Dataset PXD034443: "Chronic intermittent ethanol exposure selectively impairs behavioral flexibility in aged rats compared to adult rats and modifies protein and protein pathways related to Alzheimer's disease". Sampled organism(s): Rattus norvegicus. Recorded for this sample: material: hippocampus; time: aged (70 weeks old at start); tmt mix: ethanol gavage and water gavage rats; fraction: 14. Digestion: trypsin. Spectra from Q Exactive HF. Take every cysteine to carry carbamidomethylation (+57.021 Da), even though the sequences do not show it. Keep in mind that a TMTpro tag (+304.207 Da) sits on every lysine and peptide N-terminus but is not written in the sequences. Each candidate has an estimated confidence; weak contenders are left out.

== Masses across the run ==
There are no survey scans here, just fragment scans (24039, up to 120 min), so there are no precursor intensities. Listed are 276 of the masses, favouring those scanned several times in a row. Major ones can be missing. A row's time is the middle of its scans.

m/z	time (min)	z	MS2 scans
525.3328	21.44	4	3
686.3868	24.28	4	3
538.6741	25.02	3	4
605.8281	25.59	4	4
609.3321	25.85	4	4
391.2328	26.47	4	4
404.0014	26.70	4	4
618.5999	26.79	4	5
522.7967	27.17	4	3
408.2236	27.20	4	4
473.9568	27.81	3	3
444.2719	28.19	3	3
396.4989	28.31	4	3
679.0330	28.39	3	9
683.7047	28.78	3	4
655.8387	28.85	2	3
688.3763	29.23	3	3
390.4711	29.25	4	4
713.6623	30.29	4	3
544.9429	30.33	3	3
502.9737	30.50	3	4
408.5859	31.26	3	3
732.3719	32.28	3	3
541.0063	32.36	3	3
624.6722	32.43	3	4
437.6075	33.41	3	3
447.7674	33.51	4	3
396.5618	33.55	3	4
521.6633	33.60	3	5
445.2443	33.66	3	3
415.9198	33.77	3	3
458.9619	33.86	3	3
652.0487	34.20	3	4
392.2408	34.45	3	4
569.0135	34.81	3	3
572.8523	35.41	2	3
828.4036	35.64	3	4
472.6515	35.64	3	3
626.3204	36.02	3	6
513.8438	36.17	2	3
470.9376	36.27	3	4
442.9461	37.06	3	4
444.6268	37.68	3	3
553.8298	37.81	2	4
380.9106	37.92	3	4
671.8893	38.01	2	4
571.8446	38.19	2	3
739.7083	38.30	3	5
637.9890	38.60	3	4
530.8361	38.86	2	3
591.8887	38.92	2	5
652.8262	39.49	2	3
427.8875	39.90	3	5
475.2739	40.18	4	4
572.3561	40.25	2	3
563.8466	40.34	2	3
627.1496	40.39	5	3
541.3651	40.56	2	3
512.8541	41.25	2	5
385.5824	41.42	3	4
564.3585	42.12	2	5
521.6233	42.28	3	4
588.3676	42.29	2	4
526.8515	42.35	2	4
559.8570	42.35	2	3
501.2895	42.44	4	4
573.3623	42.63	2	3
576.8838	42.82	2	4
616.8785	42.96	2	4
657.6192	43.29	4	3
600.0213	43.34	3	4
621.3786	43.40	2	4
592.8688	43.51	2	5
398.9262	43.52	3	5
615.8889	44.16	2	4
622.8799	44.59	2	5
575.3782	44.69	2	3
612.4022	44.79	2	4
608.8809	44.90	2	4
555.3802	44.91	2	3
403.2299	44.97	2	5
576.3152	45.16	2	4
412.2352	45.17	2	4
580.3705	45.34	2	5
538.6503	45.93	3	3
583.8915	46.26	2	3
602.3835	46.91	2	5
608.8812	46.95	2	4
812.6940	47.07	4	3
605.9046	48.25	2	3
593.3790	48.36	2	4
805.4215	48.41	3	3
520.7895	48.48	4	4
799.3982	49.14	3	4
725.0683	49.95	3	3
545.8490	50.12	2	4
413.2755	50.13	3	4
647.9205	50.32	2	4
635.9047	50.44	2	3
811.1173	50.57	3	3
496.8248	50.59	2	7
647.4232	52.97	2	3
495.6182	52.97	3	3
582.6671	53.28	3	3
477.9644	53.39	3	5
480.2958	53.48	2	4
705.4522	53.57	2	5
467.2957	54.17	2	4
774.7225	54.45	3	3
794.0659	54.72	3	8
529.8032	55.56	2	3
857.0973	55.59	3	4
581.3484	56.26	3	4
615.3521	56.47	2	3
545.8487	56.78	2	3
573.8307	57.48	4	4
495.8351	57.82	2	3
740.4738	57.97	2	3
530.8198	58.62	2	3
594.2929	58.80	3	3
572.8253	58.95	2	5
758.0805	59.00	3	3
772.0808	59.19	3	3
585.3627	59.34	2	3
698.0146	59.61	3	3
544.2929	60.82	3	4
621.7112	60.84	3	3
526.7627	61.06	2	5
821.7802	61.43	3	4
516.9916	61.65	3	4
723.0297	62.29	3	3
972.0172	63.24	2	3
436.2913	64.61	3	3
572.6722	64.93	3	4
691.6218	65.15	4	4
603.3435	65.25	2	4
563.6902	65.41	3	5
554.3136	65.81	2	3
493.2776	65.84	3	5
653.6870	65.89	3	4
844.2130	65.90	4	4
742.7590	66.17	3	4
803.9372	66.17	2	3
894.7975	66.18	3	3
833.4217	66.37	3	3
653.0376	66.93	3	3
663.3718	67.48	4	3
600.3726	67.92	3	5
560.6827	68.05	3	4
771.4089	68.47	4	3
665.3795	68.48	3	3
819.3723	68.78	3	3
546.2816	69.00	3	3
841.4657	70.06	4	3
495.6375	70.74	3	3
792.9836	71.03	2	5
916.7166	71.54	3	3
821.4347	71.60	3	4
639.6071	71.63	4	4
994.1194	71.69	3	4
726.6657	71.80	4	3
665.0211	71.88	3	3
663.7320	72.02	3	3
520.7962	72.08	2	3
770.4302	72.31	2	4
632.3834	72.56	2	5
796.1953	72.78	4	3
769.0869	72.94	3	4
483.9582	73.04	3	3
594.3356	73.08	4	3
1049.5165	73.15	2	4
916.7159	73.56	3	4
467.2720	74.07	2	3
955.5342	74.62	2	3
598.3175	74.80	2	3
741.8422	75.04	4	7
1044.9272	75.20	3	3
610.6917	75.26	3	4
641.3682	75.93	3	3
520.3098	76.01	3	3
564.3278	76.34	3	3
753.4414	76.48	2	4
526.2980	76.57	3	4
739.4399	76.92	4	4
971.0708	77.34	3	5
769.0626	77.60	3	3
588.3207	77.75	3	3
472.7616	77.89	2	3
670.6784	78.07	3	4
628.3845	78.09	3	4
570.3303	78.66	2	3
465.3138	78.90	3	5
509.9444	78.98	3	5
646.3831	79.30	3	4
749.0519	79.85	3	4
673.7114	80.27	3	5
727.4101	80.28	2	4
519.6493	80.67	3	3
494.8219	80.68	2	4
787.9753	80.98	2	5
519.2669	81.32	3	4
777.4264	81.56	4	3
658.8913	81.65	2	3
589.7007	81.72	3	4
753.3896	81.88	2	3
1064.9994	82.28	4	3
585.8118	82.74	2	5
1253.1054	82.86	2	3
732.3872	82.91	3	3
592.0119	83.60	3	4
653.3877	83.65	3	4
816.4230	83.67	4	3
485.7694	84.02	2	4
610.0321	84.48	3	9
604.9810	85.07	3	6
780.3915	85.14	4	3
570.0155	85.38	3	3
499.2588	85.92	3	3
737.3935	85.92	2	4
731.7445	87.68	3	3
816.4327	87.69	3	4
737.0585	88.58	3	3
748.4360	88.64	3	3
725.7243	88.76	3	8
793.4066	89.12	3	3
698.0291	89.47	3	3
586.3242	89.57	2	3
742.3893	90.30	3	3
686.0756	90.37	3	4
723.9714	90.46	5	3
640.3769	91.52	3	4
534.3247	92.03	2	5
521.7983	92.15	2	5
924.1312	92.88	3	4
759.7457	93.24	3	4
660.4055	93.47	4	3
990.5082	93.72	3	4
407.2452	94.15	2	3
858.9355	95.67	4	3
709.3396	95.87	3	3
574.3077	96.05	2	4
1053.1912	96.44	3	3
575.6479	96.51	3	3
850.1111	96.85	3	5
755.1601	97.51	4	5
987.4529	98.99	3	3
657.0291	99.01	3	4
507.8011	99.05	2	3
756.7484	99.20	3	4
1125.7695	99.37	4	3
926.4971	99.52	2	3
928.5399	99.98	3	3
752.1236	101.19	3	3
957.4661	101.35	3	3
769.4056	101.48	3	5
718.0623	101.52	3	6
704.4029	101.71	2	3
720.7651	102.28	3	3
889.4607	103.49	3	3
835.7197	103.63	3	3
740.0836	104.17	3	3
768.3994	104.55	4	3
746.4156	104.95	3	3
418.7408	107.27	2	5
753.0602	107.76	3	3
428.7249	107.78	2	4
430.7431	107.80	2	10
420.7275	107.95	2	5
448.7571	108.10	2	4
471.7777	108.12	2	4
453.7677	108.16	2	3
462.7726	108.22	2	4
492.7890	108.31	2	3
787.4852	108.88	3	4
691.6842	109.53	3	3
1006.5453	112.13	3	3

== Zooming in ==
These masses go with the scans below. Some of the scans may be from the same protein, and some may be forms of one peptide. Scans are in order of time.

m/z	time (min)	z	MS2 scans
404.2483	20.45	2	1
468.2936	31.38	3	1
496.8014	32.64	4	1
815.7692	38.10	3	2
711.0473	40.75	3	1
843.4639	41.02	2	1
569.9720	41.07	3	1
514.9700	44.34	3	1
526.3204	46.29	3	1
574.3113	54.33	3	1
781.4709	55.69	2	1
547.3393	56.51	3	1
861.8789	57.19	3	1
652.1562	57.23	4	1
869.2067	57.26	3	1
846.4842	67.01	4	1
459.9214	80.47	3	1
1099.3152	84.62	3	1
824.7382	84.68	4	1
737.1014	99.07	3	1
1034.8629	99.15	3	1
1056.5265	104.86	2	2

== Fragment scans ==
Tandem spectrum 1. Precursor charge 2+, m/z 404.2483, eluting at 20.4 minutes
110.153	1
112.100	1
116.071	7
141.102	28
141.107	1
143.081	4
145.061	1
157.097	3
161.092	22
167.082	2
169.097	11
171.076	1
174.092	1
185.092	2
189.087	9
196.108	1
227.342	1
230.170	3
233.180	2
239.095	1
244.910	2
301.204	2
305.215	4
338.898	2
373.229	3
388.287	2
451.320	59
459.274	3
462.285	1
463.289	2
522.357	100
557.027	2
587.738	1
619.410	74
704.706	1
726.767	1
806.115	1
Top candidate: no reliable match

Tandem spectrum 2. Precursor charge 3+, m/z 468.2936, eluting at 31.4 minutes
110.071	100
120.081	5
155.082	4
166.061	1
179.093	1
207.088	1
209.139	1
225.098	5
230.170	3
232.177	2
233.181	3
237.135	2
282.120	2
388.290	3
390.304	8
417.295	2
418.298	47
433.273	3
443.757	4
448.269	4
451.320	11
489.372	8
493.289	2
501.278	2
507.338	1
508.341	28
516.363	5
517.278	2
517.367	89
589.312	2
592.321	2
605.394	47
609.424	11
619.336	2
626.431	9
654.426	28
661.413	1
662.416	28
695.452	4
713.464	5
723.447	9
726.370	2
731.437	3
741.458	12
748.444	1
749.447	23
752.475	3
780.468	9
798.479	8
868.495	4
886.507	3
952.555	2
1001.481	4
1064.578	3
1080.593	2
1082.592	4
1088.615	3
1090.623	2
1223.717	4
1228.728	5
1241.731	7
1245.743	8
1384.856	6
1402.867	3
Top candidate: LVHSGPGK
Estimated confidence: 0.99
Alternative assignments: none
Labelled peaks: y1 at 451.320, y2 at 508.341, y3 at 605.394, y4 at 662.416, y5 at 749.447, y6 at 886.507, y6^2 at 443.757, y7^2 at 493.289, b1 at 418.298, b2 at 517.367, b3 at 654.426, b4 at 741.458, b5 at 798.479, b6^2 at 448.269, b7 at 952.555, y5-H2O at 731.437, y6-H2O at 868.495, b4-H2O at 723.447, b5-H2O at 780.468, a1 at 390.304, a2 at 489.372, a3 at 626.431, a4 at 713.464, precursor at 1402.867, internal GP at 155.082, internal HS-H2O at 207.088, internal VH-CO at 209.139, internal HS at 225.098, internal VH at 237.135, internal HSG at 282.120, Imm-H at 110.071

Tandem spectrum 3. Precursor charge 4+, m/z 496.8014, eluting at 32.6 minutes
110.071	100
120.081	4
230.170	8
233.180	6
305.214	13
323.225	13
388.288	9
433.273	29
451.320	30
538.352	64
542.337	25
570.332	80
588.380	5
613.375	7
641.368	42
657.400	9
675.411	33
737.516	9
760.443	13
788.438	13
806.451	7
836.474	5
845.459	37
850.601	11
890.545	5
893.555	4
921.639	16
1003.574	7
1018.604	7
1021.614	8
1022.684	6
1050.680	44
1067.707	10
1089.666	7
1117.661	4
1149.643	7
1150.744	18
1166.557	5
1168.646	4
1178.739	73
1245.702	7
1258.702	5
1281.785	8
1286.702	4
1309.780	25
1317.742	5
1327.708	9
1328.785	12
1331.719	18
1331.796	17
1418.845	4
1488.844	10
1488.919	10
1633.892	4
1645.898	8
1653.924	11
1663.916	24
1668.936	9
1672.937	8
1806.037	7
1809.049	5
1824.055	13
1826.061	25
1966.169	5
Top candidate: KIAEQMHSK
Estimated confidence: 0.99
Alternative assignments: none
Labelled peaks: y1 at 451.320, y2 at 538.352, y3 at 675.411, y4 at 806.451, b1 at 737.516, b2 at 850.601, b3 at 921.639, b4 at 1050.680, b5 at 1178.739, b6 at 1309.780, y3-H2O at 657.400, y4-H2O at 788.438, a4 at 1022.684, a5 at 1150.744, a6 at 1281.785, Imm-H at 110.071, intact tag at 305.214

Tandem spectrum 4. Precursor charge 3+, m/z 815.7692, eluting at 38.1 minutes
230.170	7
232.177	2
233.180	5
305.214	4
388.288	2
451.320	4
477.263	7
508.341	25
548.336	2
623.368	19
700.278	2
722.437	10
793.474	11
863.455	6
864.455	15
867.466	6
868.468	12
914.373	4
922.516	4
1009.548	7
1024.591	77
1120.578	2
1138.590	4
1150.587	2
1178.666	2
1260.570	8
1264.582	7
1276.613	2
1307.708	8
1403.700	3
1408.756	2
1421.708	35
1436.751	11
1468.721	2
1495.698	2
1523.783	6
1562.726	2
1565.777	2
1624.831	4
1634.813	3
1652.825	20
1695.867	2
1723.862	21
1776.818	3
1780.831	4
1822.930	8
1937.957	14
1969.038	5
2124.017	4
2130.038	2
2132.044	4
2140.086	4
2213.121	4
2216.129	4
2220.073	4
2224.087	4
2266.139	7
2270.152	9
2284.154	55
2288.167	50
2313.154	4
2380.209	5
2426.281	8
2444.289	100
Top candidate: GDKDPGEESEAVDGK
Estimated confidence: 0.99
Alternative assignments: none
Labelled peaks: y1 at 451.320, y2 at 508.341, y3 at 623.368, y4 at 722.437, y5 at 793.474, y6 at 922.516, y7 at 1009.548, y8 at 1138.590, y11 at 1421.708, y13 at 1969.038, b2 at 477.263, b4 at 1024.591, b6 at 1178.666, b7 at 1307.708, b8 at 1436.751, b9 at 1523.783, b10 at 1652.825, b11 at 1723.862, b12 at 1822.930, b13 at 1937.957, y8-H2O at 1120.578, y11-H2O at 1403.700, b10-H2O at 1634.813, a8 at 1408.756, a10 at 1624.831, a11 at 1695.867, internal DK at 548.336, intact tag at 305.214

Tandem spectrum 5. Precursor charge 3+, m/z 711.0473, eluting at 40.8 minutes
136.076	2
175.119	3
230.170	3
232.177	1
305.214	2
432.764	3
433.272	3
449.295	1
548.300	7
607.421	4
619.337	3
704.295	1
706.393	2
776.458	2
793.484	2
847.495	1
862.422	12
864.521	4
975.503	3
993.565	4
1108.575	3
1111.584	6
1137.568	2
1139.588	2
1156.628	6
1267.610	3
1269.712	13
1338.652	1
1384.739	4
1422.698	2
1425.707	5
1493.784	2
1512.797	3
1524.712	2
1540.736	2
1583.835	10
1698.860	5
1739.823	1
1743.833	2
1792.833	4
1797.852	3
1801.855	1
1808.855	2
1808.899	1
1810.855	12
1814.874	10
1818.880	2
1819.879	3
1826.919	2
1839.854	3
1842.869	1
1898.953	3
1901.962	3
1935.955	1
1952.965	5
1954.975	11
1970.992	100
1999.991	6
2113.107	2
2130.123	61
Top candidate: QDAQDLYEAGEKR
Estimated confidence: 0.99
Alternative assignments: none
Labelled peaks: y1 at 175.119, y2 at 607.421, y4 at 793.484, y5 at 864.521, y5^2 at 432.764, y6 at 993.565, y7 at 1156.628, y8 at 1269.712, y9 at 1384.739, y10 at 1512.797, y11 at 1583.835, y12 at 1698.860, b1 at 433.272, b2 at 548.300, b3 at 619.337, b5 at 862.422, b6 at 975.503, b8 at 1267.610, b9 at 1338.652, b11 at 1524.712, y4-NH3 at 776.458, y5-NH3 at 847.495, Imm-Y at 136.076, intact tag at 305.214

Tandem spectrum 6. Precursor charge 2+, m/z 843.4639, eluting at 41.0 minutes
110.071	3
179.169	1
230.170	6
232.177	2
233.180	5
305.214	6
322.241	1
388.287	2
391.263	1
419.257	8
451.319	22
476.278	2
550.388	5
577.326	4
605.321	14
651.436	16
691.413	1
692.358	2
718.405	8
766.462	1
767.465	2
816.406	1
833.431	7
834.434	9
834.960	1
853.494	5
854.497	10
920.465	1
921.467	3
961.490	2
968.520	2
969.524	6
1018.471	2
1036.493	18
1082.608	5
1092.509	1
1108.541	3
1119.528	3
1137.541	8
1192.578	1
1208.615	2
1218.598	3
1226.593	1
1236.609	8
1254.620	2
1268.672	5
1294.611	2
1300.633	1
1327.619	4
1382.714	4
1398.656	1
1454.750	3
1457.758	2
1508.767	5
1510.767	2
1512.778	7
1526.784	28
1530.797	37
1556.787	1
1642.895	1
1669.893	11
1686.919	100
Top candidate: NGEIDSDTVK
Estimated confidence: 0.99
Alternative assignments: none
Labelled peaks: y1 at 451.319, y2 at 550.388, y3 at 651.436, y4 at 766.462, y5 at 853.494, y6 at 968.520, b1 at 419.257, b2 at 476.278, b3 at 605.321, b4 at 718.405, b5 at 833.431, b6 at 920.465, b5-NH3 at 816.406, b7-NH3 at 1018.471, a1 at 391.263, a3 at 577.326, intact tag at 305.214

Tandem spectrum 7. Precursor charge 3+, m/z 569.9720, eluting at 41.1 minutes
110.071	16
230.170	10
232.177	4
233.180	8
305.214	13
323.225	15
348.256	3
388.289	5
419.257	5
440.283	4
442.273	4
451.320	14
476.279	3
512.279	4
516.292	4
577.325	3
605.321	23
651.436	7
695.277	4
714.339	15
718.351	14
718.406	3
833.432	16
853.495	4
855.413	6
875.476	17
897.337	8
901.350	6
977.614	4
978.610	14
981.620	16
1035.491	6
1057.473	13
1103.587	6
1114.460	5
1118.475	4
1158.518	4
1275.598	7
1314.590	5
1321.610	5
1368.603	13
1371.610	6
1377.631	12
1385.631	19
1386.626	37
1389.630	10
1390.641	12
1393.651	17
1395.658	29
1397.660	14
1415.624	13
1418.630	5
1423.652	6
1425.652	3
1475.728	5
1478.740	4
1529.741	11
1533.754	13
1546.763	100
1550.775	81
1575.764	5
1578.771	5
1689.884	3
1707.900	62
Top candidate: NGEIDSDTVK + a sodium ion in place of a proton (+21.982 Da) (site open)
Estimated confidence: 0.40
Alternative assignments: none of these [0.60]
Labelled peaks: y1 at 451.320, y3 at 651.436, y5 at 875.476, y7 at 1103.587, b1 at 419.257, b2 at 476.279, b3 at 605.321, b4 at 718.406, b5 at 833.432, b7 at 1057.473, b8 at 1158.518, a3 at 577.325, precursor at 1707.900, intact tag at 305.214

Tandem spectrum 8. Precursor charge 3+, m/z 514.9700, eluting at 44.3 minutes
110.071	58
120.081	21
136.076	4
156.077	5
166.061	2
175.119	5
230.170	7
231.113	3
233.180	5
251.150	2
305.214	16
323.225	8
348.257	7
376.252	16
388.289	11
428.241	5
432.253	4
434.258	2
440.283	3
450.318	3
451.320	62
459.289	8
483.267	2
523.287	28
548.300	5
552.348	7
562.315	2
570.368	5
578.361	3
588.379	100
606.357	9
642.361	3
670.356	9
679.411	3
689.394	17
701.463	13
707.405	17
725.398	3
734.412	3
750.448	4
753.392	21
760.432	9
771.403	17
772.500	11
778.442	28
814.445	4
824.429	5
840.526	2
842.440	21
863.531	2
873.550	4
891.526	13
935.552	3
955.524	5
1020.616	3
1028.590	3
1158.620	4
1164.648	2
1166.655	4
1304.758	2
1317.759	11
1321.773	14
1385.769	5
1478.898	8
Top candidate: AM(+15.99)FTAIHK
Estimated confidence: 0.99
Alternative assignments: none
Labelled peaks: y1 at 451.320, y2 at 588.379, y3 at 701.463, y4 at 772.500, y5 at 873.550, y6 at 1020.616, b1 at 376.252, b2 at 523.287, b3 at 670.356, b4 at 771.403, b5 at 842.440, b6 at 955.524, y2-H2O at 570.368, b2-CH4SO at 459.289, b3-CH4SO at 606.357, b4-CH4SO at 707.405, b4-H2O at 753.392, b5-CH4SO at 778.442, b5-H2O at 824.429, b6-CH4SO at 891.526, b7-CH4SO at 1028.590, a1 at 348.257, a3 at 642.361, a5 at 814.445, internal IH at 251.150, Imm-H at 110.071, Imm-F at 120.081, intact tag at 305.214

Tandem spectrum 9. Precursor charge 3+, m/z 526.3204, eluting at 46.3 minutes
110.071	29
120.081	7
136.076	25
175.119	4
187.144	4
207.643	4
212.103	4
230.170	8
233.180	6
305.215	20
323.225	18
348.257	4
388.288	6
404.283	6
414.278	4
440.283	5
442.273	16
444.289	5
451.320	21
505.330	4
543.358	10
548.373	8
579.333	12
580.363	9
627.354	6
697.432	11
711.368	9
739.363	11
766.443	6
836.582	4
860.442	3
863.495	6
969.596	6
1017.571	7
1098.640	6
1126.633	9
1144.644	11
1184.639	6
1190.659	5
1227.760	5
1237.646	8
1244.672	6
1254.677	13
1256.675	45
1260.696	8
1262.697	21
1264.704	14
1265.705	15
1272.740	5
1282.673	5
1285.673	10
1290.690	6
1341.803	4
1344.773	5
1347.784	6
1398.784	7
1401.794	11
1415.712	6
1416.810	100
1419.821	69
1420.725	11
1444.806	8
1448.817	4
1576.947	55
Top candidate: RVPGPWEK
Estimated confidence: 0.90
Alternative assignments: none
Labelled peaks: y1 at 451.320, y2 at 580.363, y3 at 766.443, y4 at 863.495, y6 at 1017.571, b7 at 1126.633, b2-NH3 at 543.358, b4-NH3 at 697.432, a7 at 1098.640, precursor at 1576.947, intact tag at 305.215

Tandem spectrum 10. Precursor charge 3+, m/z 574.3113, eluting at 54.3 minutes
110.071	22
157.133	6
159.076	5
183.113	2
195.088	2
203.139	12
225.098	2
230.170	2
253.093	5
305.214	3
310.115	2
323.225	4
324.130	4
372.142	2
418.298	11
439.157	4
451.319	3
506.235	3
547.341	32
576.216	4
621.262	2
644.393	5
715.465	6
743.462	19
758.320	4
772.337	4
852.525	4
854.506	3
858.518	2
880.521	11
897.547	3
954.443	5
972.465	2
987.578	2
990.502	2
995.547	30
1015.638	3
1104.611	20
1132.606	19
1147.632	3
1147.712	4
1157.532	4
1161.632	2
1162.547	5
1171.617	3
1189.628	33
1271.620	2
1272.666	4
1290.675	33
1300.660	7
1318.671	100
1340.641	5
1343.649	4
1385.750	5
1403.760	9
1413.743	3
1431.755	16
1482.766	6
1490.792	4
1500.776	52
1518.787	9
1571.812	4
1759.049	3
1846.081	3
Top candidate: LEPVHN(+0.98)HGELSAI
Estimated confidence: 0.99
Alternative assignments: none
Labelled peaks: y2 at 203.139, b1 at 418.298, b2 at 547.341, b3 at 644.393, b4 at 743.462, b5 at 880.521, b6 at 995.547, b7 at 1132.606, b8 at 1189.628, b9 at 1318.671, b10 at 1431.755, b11 at 1518.787, b8-H2O at 1171.617, b9-H2O at 1300.660, b10-H2O at 1413.743, b11-H2O at 1500.776, b12-H2O at 1571.812, a4 at 715.465, a5 at 852.525, a7 at 1104.611, a8 at 1161.632, a9 at 1290.675, a10 at 1403.760, a11 at 1490.792, internal SA at 159.076, internal HG at 195.088, internal HN(+0.98)-CO at 225.098, internal HN(+0.98) at 253.093, internal N(+0.98)HG at 310.115, internal HGE at 324.130, internal N(+0.98)HGE at 439.157, Imm-H at 110.071, intact tag at 305.214

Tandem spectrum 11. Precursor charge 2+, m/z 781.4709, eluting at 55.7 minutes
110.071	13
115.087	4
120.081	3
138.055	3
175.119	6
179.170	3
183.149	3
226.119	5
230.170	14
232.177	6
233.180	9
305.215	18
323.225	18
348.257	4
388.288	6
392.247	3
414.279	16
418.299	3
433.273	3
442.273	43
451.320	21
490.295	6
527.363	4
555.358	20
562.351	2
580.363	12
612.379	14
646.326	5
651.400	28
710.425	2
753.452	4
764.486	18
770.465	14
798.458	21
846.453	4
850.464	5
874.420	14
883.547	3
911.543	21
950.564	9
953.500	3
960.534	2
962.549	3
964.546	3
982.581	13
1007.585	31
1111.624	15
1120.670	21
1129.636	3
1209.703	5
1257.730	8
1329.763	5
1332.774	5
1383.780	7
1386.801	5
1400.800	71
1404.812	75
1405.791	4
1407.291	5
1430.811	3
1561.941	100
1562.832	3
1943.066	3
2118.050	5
Top candidate: HLGWLAEK
Estimated confidence: 0.99
Alternative assignments: none
Labelled peaks: y1 at 451.320, y2 at 580.363, y3 at 651.400, y4 at 764.486, y5 at 950.564, y6 at 1007.585, y7 at 1120.670, b1 at 442.273, b2 at 555.358, b3 at 612.379, b4 at 798.458, b5 at 911.543, b6 at 982.581, b7 at 1111.624, y2-H2O at 562.351, a1 at 414.279, a2 at 527.363, a4 at 770.465, a5 at 883.547, precursor at 1561.941, Imm-H at 110.071, intact tag at 305.215

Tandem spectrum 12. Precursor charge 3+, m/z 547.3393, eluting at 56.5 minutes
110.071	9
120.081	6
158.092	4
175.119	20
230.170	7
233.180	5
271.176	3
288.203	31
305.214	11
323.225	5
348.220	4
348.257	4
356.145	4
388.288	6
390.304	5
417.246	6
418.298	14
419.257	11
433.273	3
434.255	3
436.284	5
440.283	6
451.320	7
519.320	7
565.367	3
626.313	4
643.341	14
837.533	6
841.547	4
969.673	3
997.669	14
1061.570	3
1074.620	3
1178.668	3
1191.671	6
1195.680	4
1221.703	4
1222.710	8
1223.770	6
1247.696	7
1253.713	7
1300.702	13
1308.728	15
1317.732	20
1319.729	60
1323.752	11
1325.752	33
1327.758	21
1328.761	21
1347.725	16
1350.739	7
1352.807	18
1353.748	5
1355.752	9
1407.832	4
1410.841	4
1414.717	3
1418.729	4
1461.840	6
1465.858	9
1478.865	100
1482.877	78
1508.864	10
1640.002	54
Top candidate: IFKPEELR
Estimated confidence: 0.99
Alternative assignments: none
Labelled peaks: y1 at 175.119, y2 at 288.203, y3 at 417.246, y5 at 643.341, y7 at 1222.710, b1 at 418.298, b2 at 565.367, b3 at 997.669, b5 at 1223.770, b6 at 1352.807, y1-NH3 at 158.092, y2-NH3 at 271.176, y5-NH3 at 626.313, a1 at 390.304, a3 at 969.673, precursor at 1640.002, Imm-F at 120.081, intact tag at 305.214

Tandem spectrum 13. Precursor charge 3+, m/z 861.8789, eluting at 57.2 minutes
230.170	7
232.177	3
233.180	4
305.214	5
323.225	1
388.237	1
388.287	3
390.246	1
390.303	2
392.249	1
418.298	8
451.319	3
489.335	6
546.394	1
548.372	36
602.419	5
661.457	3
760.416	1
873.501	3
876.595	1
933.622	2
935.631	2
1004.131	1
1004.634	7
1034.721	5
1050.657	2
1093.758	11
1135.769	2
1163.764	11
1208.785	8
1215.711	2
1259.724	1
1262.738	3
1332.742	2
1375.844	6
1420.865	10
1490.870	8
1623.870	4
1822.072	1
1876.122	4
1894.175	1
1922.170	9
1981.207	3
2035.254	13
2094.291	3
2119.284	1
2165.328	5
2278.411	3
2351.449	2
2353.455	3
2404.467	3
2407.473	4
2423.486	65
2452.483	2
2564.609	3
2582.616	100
Top candidate: LAIKEPDDKIPK
Estimated confidence: 0.99
Alternative assignments: none
Labelled peaks: y1 at 451.319, y2 at 548.372, y3 at 661.457, y4 at 1093.758, y5 at 1208.785, y7 at 1420.865, b1 at 418.298, b2 at 489.335, b3 at 602.419, b4 at 1034.721, b5 at 1163.764, b7 at 1375.844, b8 at 1490.870, a1 at 390.303, a5 at 1135.769, internal PDDK at 760.416, internal PDDKI at 873.501, intact tag at 305.214

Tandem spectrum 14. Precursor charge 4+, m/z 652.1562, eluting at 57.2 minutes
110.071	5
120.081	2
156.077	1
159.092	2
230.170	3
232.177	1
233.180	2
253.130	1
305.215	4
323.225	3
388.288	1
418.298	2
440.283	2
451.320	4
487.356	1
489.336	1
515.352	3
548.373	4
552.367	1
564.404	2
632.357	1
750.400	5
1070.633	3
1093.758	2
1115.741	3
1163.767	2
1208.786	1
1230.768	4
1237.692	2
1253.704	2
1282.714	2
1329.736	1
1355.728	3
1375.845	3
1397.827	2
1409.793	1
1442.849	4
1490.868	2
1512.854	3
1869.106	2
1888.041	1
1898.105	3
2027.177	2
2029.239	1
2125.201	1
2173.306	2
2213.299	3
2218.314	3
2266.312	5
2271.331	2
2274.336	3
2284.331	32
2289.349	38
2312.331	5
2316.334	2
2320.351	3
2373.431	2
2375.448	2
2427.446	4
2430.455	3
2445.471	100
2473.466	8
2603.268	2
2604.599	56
Top candidate: LAIKEPDDKIPK + a sodium ion in place of a proton (+21.982 Da) (site open)
Estimated confidence: 0.40
Alternative assignments: none of these [0.60]
Labelled peaks: y1 at 451.320, y2 at 548.373, y4 at 1093.758, y5 at 1230.768, y7 at 1442.849, b1 at 418.298, b2 at 489.336, b5 at 1163.767, b7 at 1375.845, b8 at 1512.854, intact tag at 305.215

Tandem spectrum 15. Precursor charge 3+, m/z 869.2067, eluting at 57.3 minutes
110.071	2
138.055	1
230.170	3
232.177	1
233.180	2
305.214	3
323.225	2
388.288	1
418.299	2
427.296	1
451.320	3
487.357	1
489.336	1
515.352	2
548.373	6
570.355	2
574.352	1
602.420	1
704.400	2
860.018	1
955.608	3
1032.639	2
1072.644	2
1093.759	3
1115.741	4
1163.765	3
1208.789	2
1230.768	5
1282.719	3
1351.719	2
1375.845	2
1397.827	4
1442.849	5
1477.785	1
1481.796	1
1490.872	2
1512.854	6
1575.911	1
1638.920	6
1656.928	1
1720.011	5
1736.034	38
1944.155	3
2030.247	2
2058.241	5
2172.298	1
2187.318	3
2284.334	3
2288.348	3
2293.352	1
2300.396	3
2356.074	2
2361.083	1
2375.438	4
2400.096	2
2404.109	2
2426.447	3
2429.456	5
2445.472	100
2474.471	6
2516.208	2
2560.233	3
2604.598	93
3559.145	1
Top candidate: LAIKEPDDKIPK with a sodium ion in place of a proton (+21.982 Da) (unlocalised)
Estimated confidence: 0.40
Alternative assignments: none of these [0.60]
Labelled peaks: y1 at 451.320, y2 at 548.373, y4 at 1093.759, y5 at 1230.768, y7 at 1442.849, b1 at 418.299, b2 at 489.336, b3 at 602.420, b5 at 1163.765, b7 at 1375.845, b8 at 1512.854, b10 at 2058.241, a10 at 2030.247, intact tag at 305.214

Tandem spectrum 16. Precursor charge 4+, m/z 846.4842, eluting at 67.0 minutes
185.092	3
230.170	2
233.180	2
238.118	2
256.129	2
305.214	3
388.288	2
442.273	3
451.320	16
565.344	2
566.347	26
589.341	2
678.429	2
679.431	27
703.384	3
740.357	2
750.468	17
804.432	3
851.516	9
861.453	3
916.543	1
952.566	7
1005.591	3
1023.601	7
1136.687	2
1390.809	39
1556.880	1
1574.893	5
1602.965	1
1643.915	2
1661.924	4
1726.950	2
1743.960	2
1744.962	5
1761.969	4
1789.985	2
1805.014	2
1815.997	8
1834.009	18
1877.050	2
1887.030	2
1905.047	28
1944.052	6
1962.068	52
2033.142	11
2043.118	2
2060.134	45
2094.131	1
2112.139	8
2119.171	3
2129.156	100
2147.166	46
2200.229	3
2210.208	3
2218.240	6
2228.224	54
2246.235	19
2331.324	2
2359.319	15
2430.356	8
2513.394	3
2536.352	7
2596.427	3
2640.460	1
Top candidate: HFNTGPKPSSTAAGVSVIATTALDK
Estimated confidence: 0.99
Alternative assignments: none
Labelled peaks: y1 at 451.320, y2 at 566.347, y3 at 679.431, y4 at 750.468, y5 at 851.516, y6 at 952.566, y7 at 1023.601, y8 at 1136.687, b1 at 442.273, b2 at 589.341, b3 at 703.384, b4 at 804.432, b5 at 861.453, b7 at 1390.809, b9 at 1574.893, b10 at 1661.924, b12 at 1834.009, b13 at 1905.047, b14 at 1962.068, y7-H2O at 1005.591, b9-H2O at 1556.880, b10-H2O at 1643.915, b11-H2O at 1744.962, b12-H2O at 1815.997, b13-H2O at 1887.030, b14-H2O at 1944.052, b15-H2O at 2043.118, a13 at 1877.050, internal PS at 185.092, internal TGP-H2O at 238.118, internal TGP at 256.129, intact tag at 305.214

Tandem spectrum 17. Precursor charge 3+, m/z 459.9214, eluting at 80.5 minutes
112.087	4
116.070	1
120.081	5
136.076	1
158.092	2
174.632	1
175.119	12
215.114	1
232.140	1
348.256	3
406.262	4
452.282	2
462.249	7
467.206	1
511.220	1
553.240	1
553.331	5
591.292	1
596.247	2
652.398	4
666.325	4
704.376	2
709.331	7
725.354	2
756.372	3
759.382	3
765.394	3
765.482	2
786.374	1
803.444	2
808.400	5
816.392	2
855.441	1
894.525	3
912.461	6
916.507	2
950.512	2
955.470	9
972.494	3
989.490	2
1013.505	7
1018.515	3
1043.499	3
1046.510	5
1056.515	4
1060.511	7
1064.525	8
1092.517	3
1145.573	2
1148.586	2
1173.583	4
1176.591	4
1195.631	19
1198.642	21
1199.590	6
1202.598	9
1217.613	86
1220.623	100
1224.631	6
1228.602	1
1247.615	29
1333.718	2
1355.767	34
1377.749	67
Top candidate: TFVLEVMGR + a sodium ion in place of a proton (+21.982 Da) (site open)
Estimated confidence: 0.40
Alternative assignments: none of these [0.60]
Labelled peaks: y1 at 175.119, y2 at 232.140, y4 at 462.249, y8 at 972.494, b1 at 406.262, b2 at 553.331, b3 at 652.398, b4 at 765.482, b5 at 916.507, y1-NH3 at 158.092, y2-NH3 at 215.114, y5-NH3 at 596.247, y6-NH3 at 709.331, y7-NH3 at 808.400, y8-NH3 at 955.470, precursor at 1377.749, Imm-R-NH3 at 112.087, Imm-F at 120.081

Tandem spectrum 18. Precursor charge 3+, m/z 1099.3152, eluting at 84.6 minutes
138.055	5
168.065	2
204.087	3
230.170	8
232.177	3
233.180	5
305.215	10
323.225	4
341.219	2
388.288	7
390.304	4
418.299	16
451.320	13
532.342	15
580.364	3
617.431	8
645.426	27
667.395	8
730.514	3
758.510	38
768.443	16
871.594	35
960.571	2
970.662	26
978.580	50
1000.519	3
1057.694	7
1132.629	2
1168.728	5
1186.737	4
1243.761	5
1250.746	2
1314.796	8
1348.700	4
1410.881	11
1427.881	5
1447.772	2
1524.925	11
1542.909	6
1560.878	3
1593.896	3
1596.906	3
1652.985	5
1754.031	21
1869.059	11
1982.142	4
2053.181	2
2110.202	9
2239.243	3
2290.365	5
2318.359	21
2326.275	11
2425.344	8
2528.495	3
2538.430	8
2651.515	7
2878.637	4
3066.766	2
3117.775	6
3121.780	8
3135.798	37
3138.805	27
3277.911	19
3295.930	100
Top candidate: LNIIIVSEGAIDTQNKPITSEK
Estimated confidence: 0.99
Alternative assignments: none
Labelled peaks: y1 at 451.320, y2 at 580.364, y3 at 667.395, y4 at 768.443, y6 at 978.580, y7 at 1410.881, y8 at 1524.925, y9 at 1652.985, y10 at 1754.031, y11 at 1869.059, y12 at 1982.142, y13 at 2053.181, y14 at 2110.202, y15 at 2239.243, y16 at 2326.275, y17 at 2425.344, y18 at 2538.430, y19 at 2651.515, y21 at 2878.637, b1 at 418.299, b2 at 532.342, b3 at 645.426, b4 at 758.510, b5 at 871.594, b6 at 970.662, b7 at 1057.694, b8 at 1186.737, b9 at 1243.761, b10 at 1314.796, b11 at 1427.881, b12 at 1542.909, b16 at 2318.359, b18 at 2528.495, y6-H2O at 960.571, b8-H2O at 1168.728, a1 at 390.304, a3 at 617.431, a4 at 730.514, a16 at 2290.365, precursor at 3295.930, internal NII at 341.219, intact tag at 305.215

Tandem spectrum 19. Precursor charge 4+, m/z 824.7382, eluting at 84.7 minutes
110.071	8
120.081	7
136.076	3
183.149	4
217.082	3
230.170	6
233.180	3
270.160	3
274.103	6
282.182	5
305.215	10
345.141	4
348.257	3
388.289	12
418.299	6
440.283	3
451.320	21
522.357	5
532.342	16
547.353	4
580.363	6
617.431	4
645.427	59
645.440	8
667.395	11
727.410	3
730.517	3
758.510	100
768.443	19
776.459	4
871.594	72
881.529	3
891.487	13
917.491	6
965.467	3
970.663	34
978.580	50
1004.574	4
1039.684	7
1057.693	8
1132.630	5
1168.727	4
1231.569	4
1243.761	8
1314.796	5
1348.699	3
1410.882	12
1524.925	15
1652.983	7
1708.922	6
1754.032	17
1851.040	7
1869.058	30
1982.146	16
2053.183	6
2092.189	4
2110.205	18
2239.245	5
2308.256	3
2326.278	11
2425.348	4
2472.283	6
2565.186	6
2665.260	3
Same neutral mass as scan 18, in a different charge state and at about the same time. Recurring here: that scan's y10, y11, y12, y13, y14, y15, y16 and y17.
Top candidate: LNIIIVSEGAIDTQNKPITSEK
Estimated confidence: 0.99
Alternative assignments: none
Labelled peaks: y1 at 451.320, y2 at 580.363, y3 at 667.395, y4 at 768.443, y5 at 881.529, y6 at 978.580, y7 at 1410.882, y8 at 1524.925, y9 at 1652.983, y10 at 1754.032, y11 at 1869.058, y12 at 1982.146, y13 at 2053.183, y14 at 2110.205, y15 at 2239.245, y16 at 2326.278, y17 at 2425.348, b1 at 418.299, b2 at 532.342, b3 at 645.427, b4 at 758.510, b5 at 871.594, b6 at 970.663, b7 at 1057.693, b9 at 1243.761, b10 at 1314.796, y11-H2O at 1851.040, y14-H2O at 2092.189, y16-H2O at 2308.256, b7-H2O at 1039.684, b8-H2O at 1168.727, a3 at 617.431, a4 at 730.517, internal SE at 217.082, internal SEG at 274.103, internal DTQ at 345.141, internal NK at 547.353, internal TQNK at 776.459, intact tag at 305.215

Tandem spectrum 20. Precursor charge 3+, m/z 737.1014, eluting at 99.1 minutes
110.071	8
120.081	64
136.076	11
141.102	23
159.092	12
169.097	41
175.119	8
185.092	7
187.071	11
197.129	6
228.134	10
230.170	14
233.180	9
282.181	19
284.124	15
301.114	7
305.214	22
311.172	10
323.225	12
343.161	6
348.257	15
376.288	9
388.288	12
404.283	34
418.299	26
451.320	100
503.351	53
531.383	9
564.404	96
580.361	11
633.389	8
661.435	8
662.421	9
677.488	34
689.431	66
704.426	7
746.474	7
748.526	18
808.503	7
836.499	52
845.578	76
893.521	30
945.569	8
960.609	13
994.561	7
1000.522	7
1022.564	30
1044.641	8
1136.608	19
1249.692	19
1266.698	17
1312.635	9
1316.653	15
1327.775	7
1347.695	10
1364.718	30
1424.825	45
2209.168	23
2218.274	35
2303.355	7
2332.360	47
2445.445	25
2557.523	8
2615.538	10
Top candidate: VVWFGENLDPAILK
Estimated confidence: 0.99
Alternative assignments: none
Labelled peaks: y1 at 451.320, y2 at 564.404, y3 at 677.488, y4 at 748.526, y5 at 845.578, y6 at 960.609, b1 at 404.283, b2 at 503.351, b3 at 689.431, b4 at 836.499, b5 at 893.521, b6 at 1022.564, b7 at 1136.608, b8 at 1249.692, b9 at 1364.718, b9-NH3 at 1347.695, a1 at 376.288, a3 at 661.435, a4 at 808.503, internal PA-CO at 141.102, internal PA at 169.097, internal GE at 187.071, internal NL at 228.134, internal PAI at 282.181, internal DPA at 284.124, internal GEN at 301.114, internal NLD at 343.161, Imm-F at 120.081, Imm-W at 159.092, intact tag at 305.214

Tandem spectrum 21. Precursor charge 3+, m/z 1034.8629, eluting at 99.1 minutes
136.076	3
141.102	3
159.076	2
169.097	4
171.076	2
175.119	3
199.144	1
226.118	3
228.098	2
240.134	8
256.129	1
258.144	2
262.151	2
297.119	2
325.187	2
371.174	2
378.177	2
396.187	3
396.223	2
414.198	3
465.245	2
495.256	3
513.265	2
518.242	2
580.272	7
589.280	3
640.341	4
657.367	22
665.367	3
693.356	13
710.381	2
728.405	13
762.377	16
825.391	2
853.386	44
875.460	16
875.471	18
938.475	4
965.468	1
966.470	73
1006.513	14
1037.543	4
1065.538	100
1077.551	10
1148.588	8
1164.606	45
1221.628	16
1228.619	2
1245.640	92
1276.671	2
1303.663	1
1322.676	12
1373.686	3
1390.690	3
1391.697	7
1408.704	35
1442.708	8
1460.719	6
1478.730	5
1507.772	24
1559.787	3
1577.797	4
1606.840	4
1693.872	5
Top candidate: CDLCLVVGTSSVVYPAAMFAPQVASR
Estimated confidence: 0.99
Alternative assignments: none
Labelled peaks: y1 at 175.119, y2 at 262.151, y6 at 657.367, y7 at 728.405, y8 at 875.471, y9 at 1006.513, y10 at 1077.551, y11 at 1148.588, y12 at 1245.640, y13 at 1408.704, y14 at 1507.772, y15 at 1606.840, y16 at 1693.872, b1 at 465.245, b2 at 580.272, b3 at 693.356, b4 at 853.386, b5 at 966.470, b6 at 1065.538, b7 at 1164.606, b8 at 1221.628, b9 at 1322.676, y6-NH3 at 640.341, y12-NH3 at 1228.619, y13-H2O at 1390.690, b10-H2O at 1391.697, b11-H2O at 1478.730, b12-H2O at 1577.797, a3 at 665.367, a4 at 825.391, a5 at 938.475, a6 at 1037.543, internal PA-CO at 141.102, internal GT at 159.076, internal PA at 169.097, internal VV at 199.144, internal PQ at 226.118, internal PAA at 240.134, internal VGT at 258.144, internal PQV at 325.187, internal PAAM at 371.174, internal APQV at 396.223, internal PAAMF at 518.242, internal PAAMFA at 589.280, Imm-Y at 136.076

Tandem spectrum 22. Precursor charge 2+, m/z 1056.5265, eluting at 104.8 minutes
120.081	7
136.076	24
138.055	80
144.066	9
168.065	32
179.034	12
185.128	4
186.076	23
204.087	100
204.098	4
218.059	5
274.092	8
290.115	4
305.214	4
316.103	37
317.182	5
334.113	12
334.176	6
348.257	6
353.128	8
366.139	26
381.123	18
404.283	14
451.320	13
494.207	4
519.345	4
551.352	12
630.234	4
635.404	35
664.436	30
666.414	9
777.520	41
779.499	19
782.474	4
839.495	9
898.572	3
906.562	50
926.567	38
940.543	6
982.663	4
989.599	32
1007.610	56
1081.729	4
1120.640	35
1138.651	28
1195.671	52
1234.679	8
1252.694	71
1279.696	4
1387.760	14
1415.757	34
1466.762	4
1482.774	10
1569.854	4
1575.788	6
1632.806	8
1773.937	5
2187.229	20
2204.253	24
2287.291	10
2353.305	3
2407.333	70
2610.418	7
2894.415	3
Top candidate: VFIIETMGGYCGYLAN
Estimated confidence: 0.99
Alternative assignments: none
Labelled peaks: y2 at 204.098, y3 at 317.182, b1 at 404.283, b2 at 551.352, b3 at 664.436, b4 at 777.520, b5 at 906.562, b6 at 1007.610, b7 at 1138.651, b8 at 1195.671, b9 at 1252.694, b10 at 1415.757, b11 at 1575.788, b12 at 1632.806, b6-H2O at 989.599, b7-H2O at 1120.640, b9-H2O at 1234.679, a10 at 1387.760, internal LA at 185.128, internal CG at 218.059, internal TMG at 290.115, internal GYL at 334.176, internal GYC at 381.123, internal CGYL at 494.207, Imm-F at 120.081, Imm-Y at 136.076, intact tag at 305.214

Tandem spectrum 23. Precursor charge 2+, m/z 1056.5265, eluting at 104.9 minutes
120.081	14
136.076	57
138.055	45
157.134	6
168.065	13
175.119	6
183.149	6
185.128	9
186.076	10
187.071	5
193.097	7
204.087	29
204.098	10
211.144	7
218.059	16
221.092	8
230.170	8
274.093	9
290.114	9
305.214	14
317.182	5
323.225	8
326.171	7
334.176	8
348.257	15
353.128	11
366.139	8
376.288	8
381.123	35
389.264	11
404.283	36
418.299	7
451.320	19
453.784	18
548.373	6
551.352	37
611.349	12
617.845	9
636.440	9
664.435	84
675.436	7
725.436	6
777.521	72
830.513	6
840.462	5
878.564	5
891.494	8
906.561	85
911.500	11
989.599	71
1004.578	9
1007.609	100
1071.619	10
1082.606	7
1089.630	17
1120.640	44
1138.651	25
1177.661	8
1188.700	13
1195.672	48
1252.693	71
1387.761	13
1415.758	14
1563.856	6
Same precursor as scan 22 and at about the same time. The peaks in common include that scan's b5, b6, b7, b8, b9, b10, y2 and y3.
Top candidate: VFIIETMGGYCGYLAN
Estimated confidence: 0.99
Alternative assignments: none
Labelled peaks: y2 at 204.098, y3 at 317.182, b1 at 404.283, b2 at 551.352, b3 at 664.435, b4 at 777.521, b5 at 906.561, b6 at 1007.609, b7 at 1138.651, b8 at 1195.672, b9 at 1252.693, b10 at 1415.758, y2-NH3 at 187.071, b6-H2O at 989.599, b7-H2O at 1120.640, b8-H2O at 1177.661, a1 at 376.288, a3 at 636.440, a5 at 878.564, a10 at 1387.761, internal LA-CO at 157.134, internal LA at 185.128, internal GY-CO at 193.097, internal CG at 218.059, internal GY at 221.092, internal TMG at 290.114, internal GYL at 334.176, internal GYC at 381.123, Imm-F at 120.081, Imm-Y at 136.076, intact tag at 305.214

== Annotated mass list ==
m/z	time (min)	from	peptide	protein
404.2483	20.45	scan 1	not assigned	-
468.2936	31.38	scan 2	LVHSGPGK	Sntb1
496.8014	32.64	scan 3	KIAEQMHSK	Pfkp
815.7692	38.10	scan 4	GDKDPGEESEAVDGK	Hectd4
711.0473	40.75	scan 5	QDAQDLYEAGEKR	Anxa4
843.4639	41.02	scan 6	NGEIDSDTVK	Pfkp
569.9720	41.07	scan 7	NGEIDSDTVK + a sodium ion in place of a proton (+21.982 Da) (site open) (only a guess)	Pfkp, if the peptide is right
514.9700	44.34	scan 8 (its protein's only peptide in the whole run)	AM(+15.99)FTAIHK	Gmpr (rests on one peptide)
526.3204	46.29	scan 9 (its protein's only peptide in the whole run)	RVPGPWEK	Lmtk3 (rests on one peptide)
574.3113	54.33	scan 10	LEPVHN(+0.98)HGELSAI	Pfkp
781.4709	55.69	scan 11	HLGWLAEK	Sntb1
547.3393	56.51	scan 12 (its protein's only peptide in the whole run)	IFKPEELR	Crebbp (rests on one peptide)
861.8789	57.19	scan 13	LAIKEPDDKIPK	Pfkp
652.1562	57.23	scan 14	LAIKEPDDKIPK with a sodium ion in place of a proton (+21.982 Da) (unlocalised) (only a guess)	Pfkp, if the peptide is right
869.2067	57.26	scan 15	LAIKEPDDKIPK with a sodium ion in place of a proton (+21.982 Da); the site is not settled (only a guess)	Pfkp, if the peptide is right
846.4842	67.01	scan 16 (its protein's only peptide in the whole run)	HFNTGPKPSSTAAGVSVIATTALDK	Dclk1 (rests on one peptide)
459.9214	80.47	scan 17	TFVLEVMGR with a sodium ion in place of a proton (+21.982 Da); the site is not settled (only a guess)	Pfkp (or a close relative), if the peptide is right
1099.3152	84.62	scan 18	LNIIIVSEGAIDTQNKPITSEK	Pfkp
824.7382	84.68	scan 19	LNIIIVSEGAIDTQNKPITSEK	Pfkp
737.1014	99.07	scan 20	VVWFGENLDPAILK	Sirt5
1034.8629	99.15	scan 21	CDLCLVVGTSSVVYPAAMFAPQVASR	Sirt5
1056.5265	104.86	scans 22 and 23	VFIIETMGGYCGYLAN	Pfkp

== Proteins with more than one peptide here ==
- Scans 2 and 11: 2 peptides of Beta-1-syntrophin (Sntb1, A6HRH8). These scans cover residues 326-333 and 381-388 of its 539 residues.
- Scans 3, 6, 10, 13, 18, 19, 22 and 23: 6 peptides of ATP-dependent 6-phosphofructokinase, platelet type (Pfkp, P47860). These scans cover residues 151-160, 266-287, 397-408, 490-498, 577-592 and 776-788 of its 788 residues. Scans 7, 14, 15 and 17 may belong here too.
- Scans 20 and 21: 2 peptides of NAD-dependent protein deacylase sirtuin-5, mitochondrial (Sirt5, Q68FX9). These scans cover residues 220-233 and 242-267 of its 310 residues.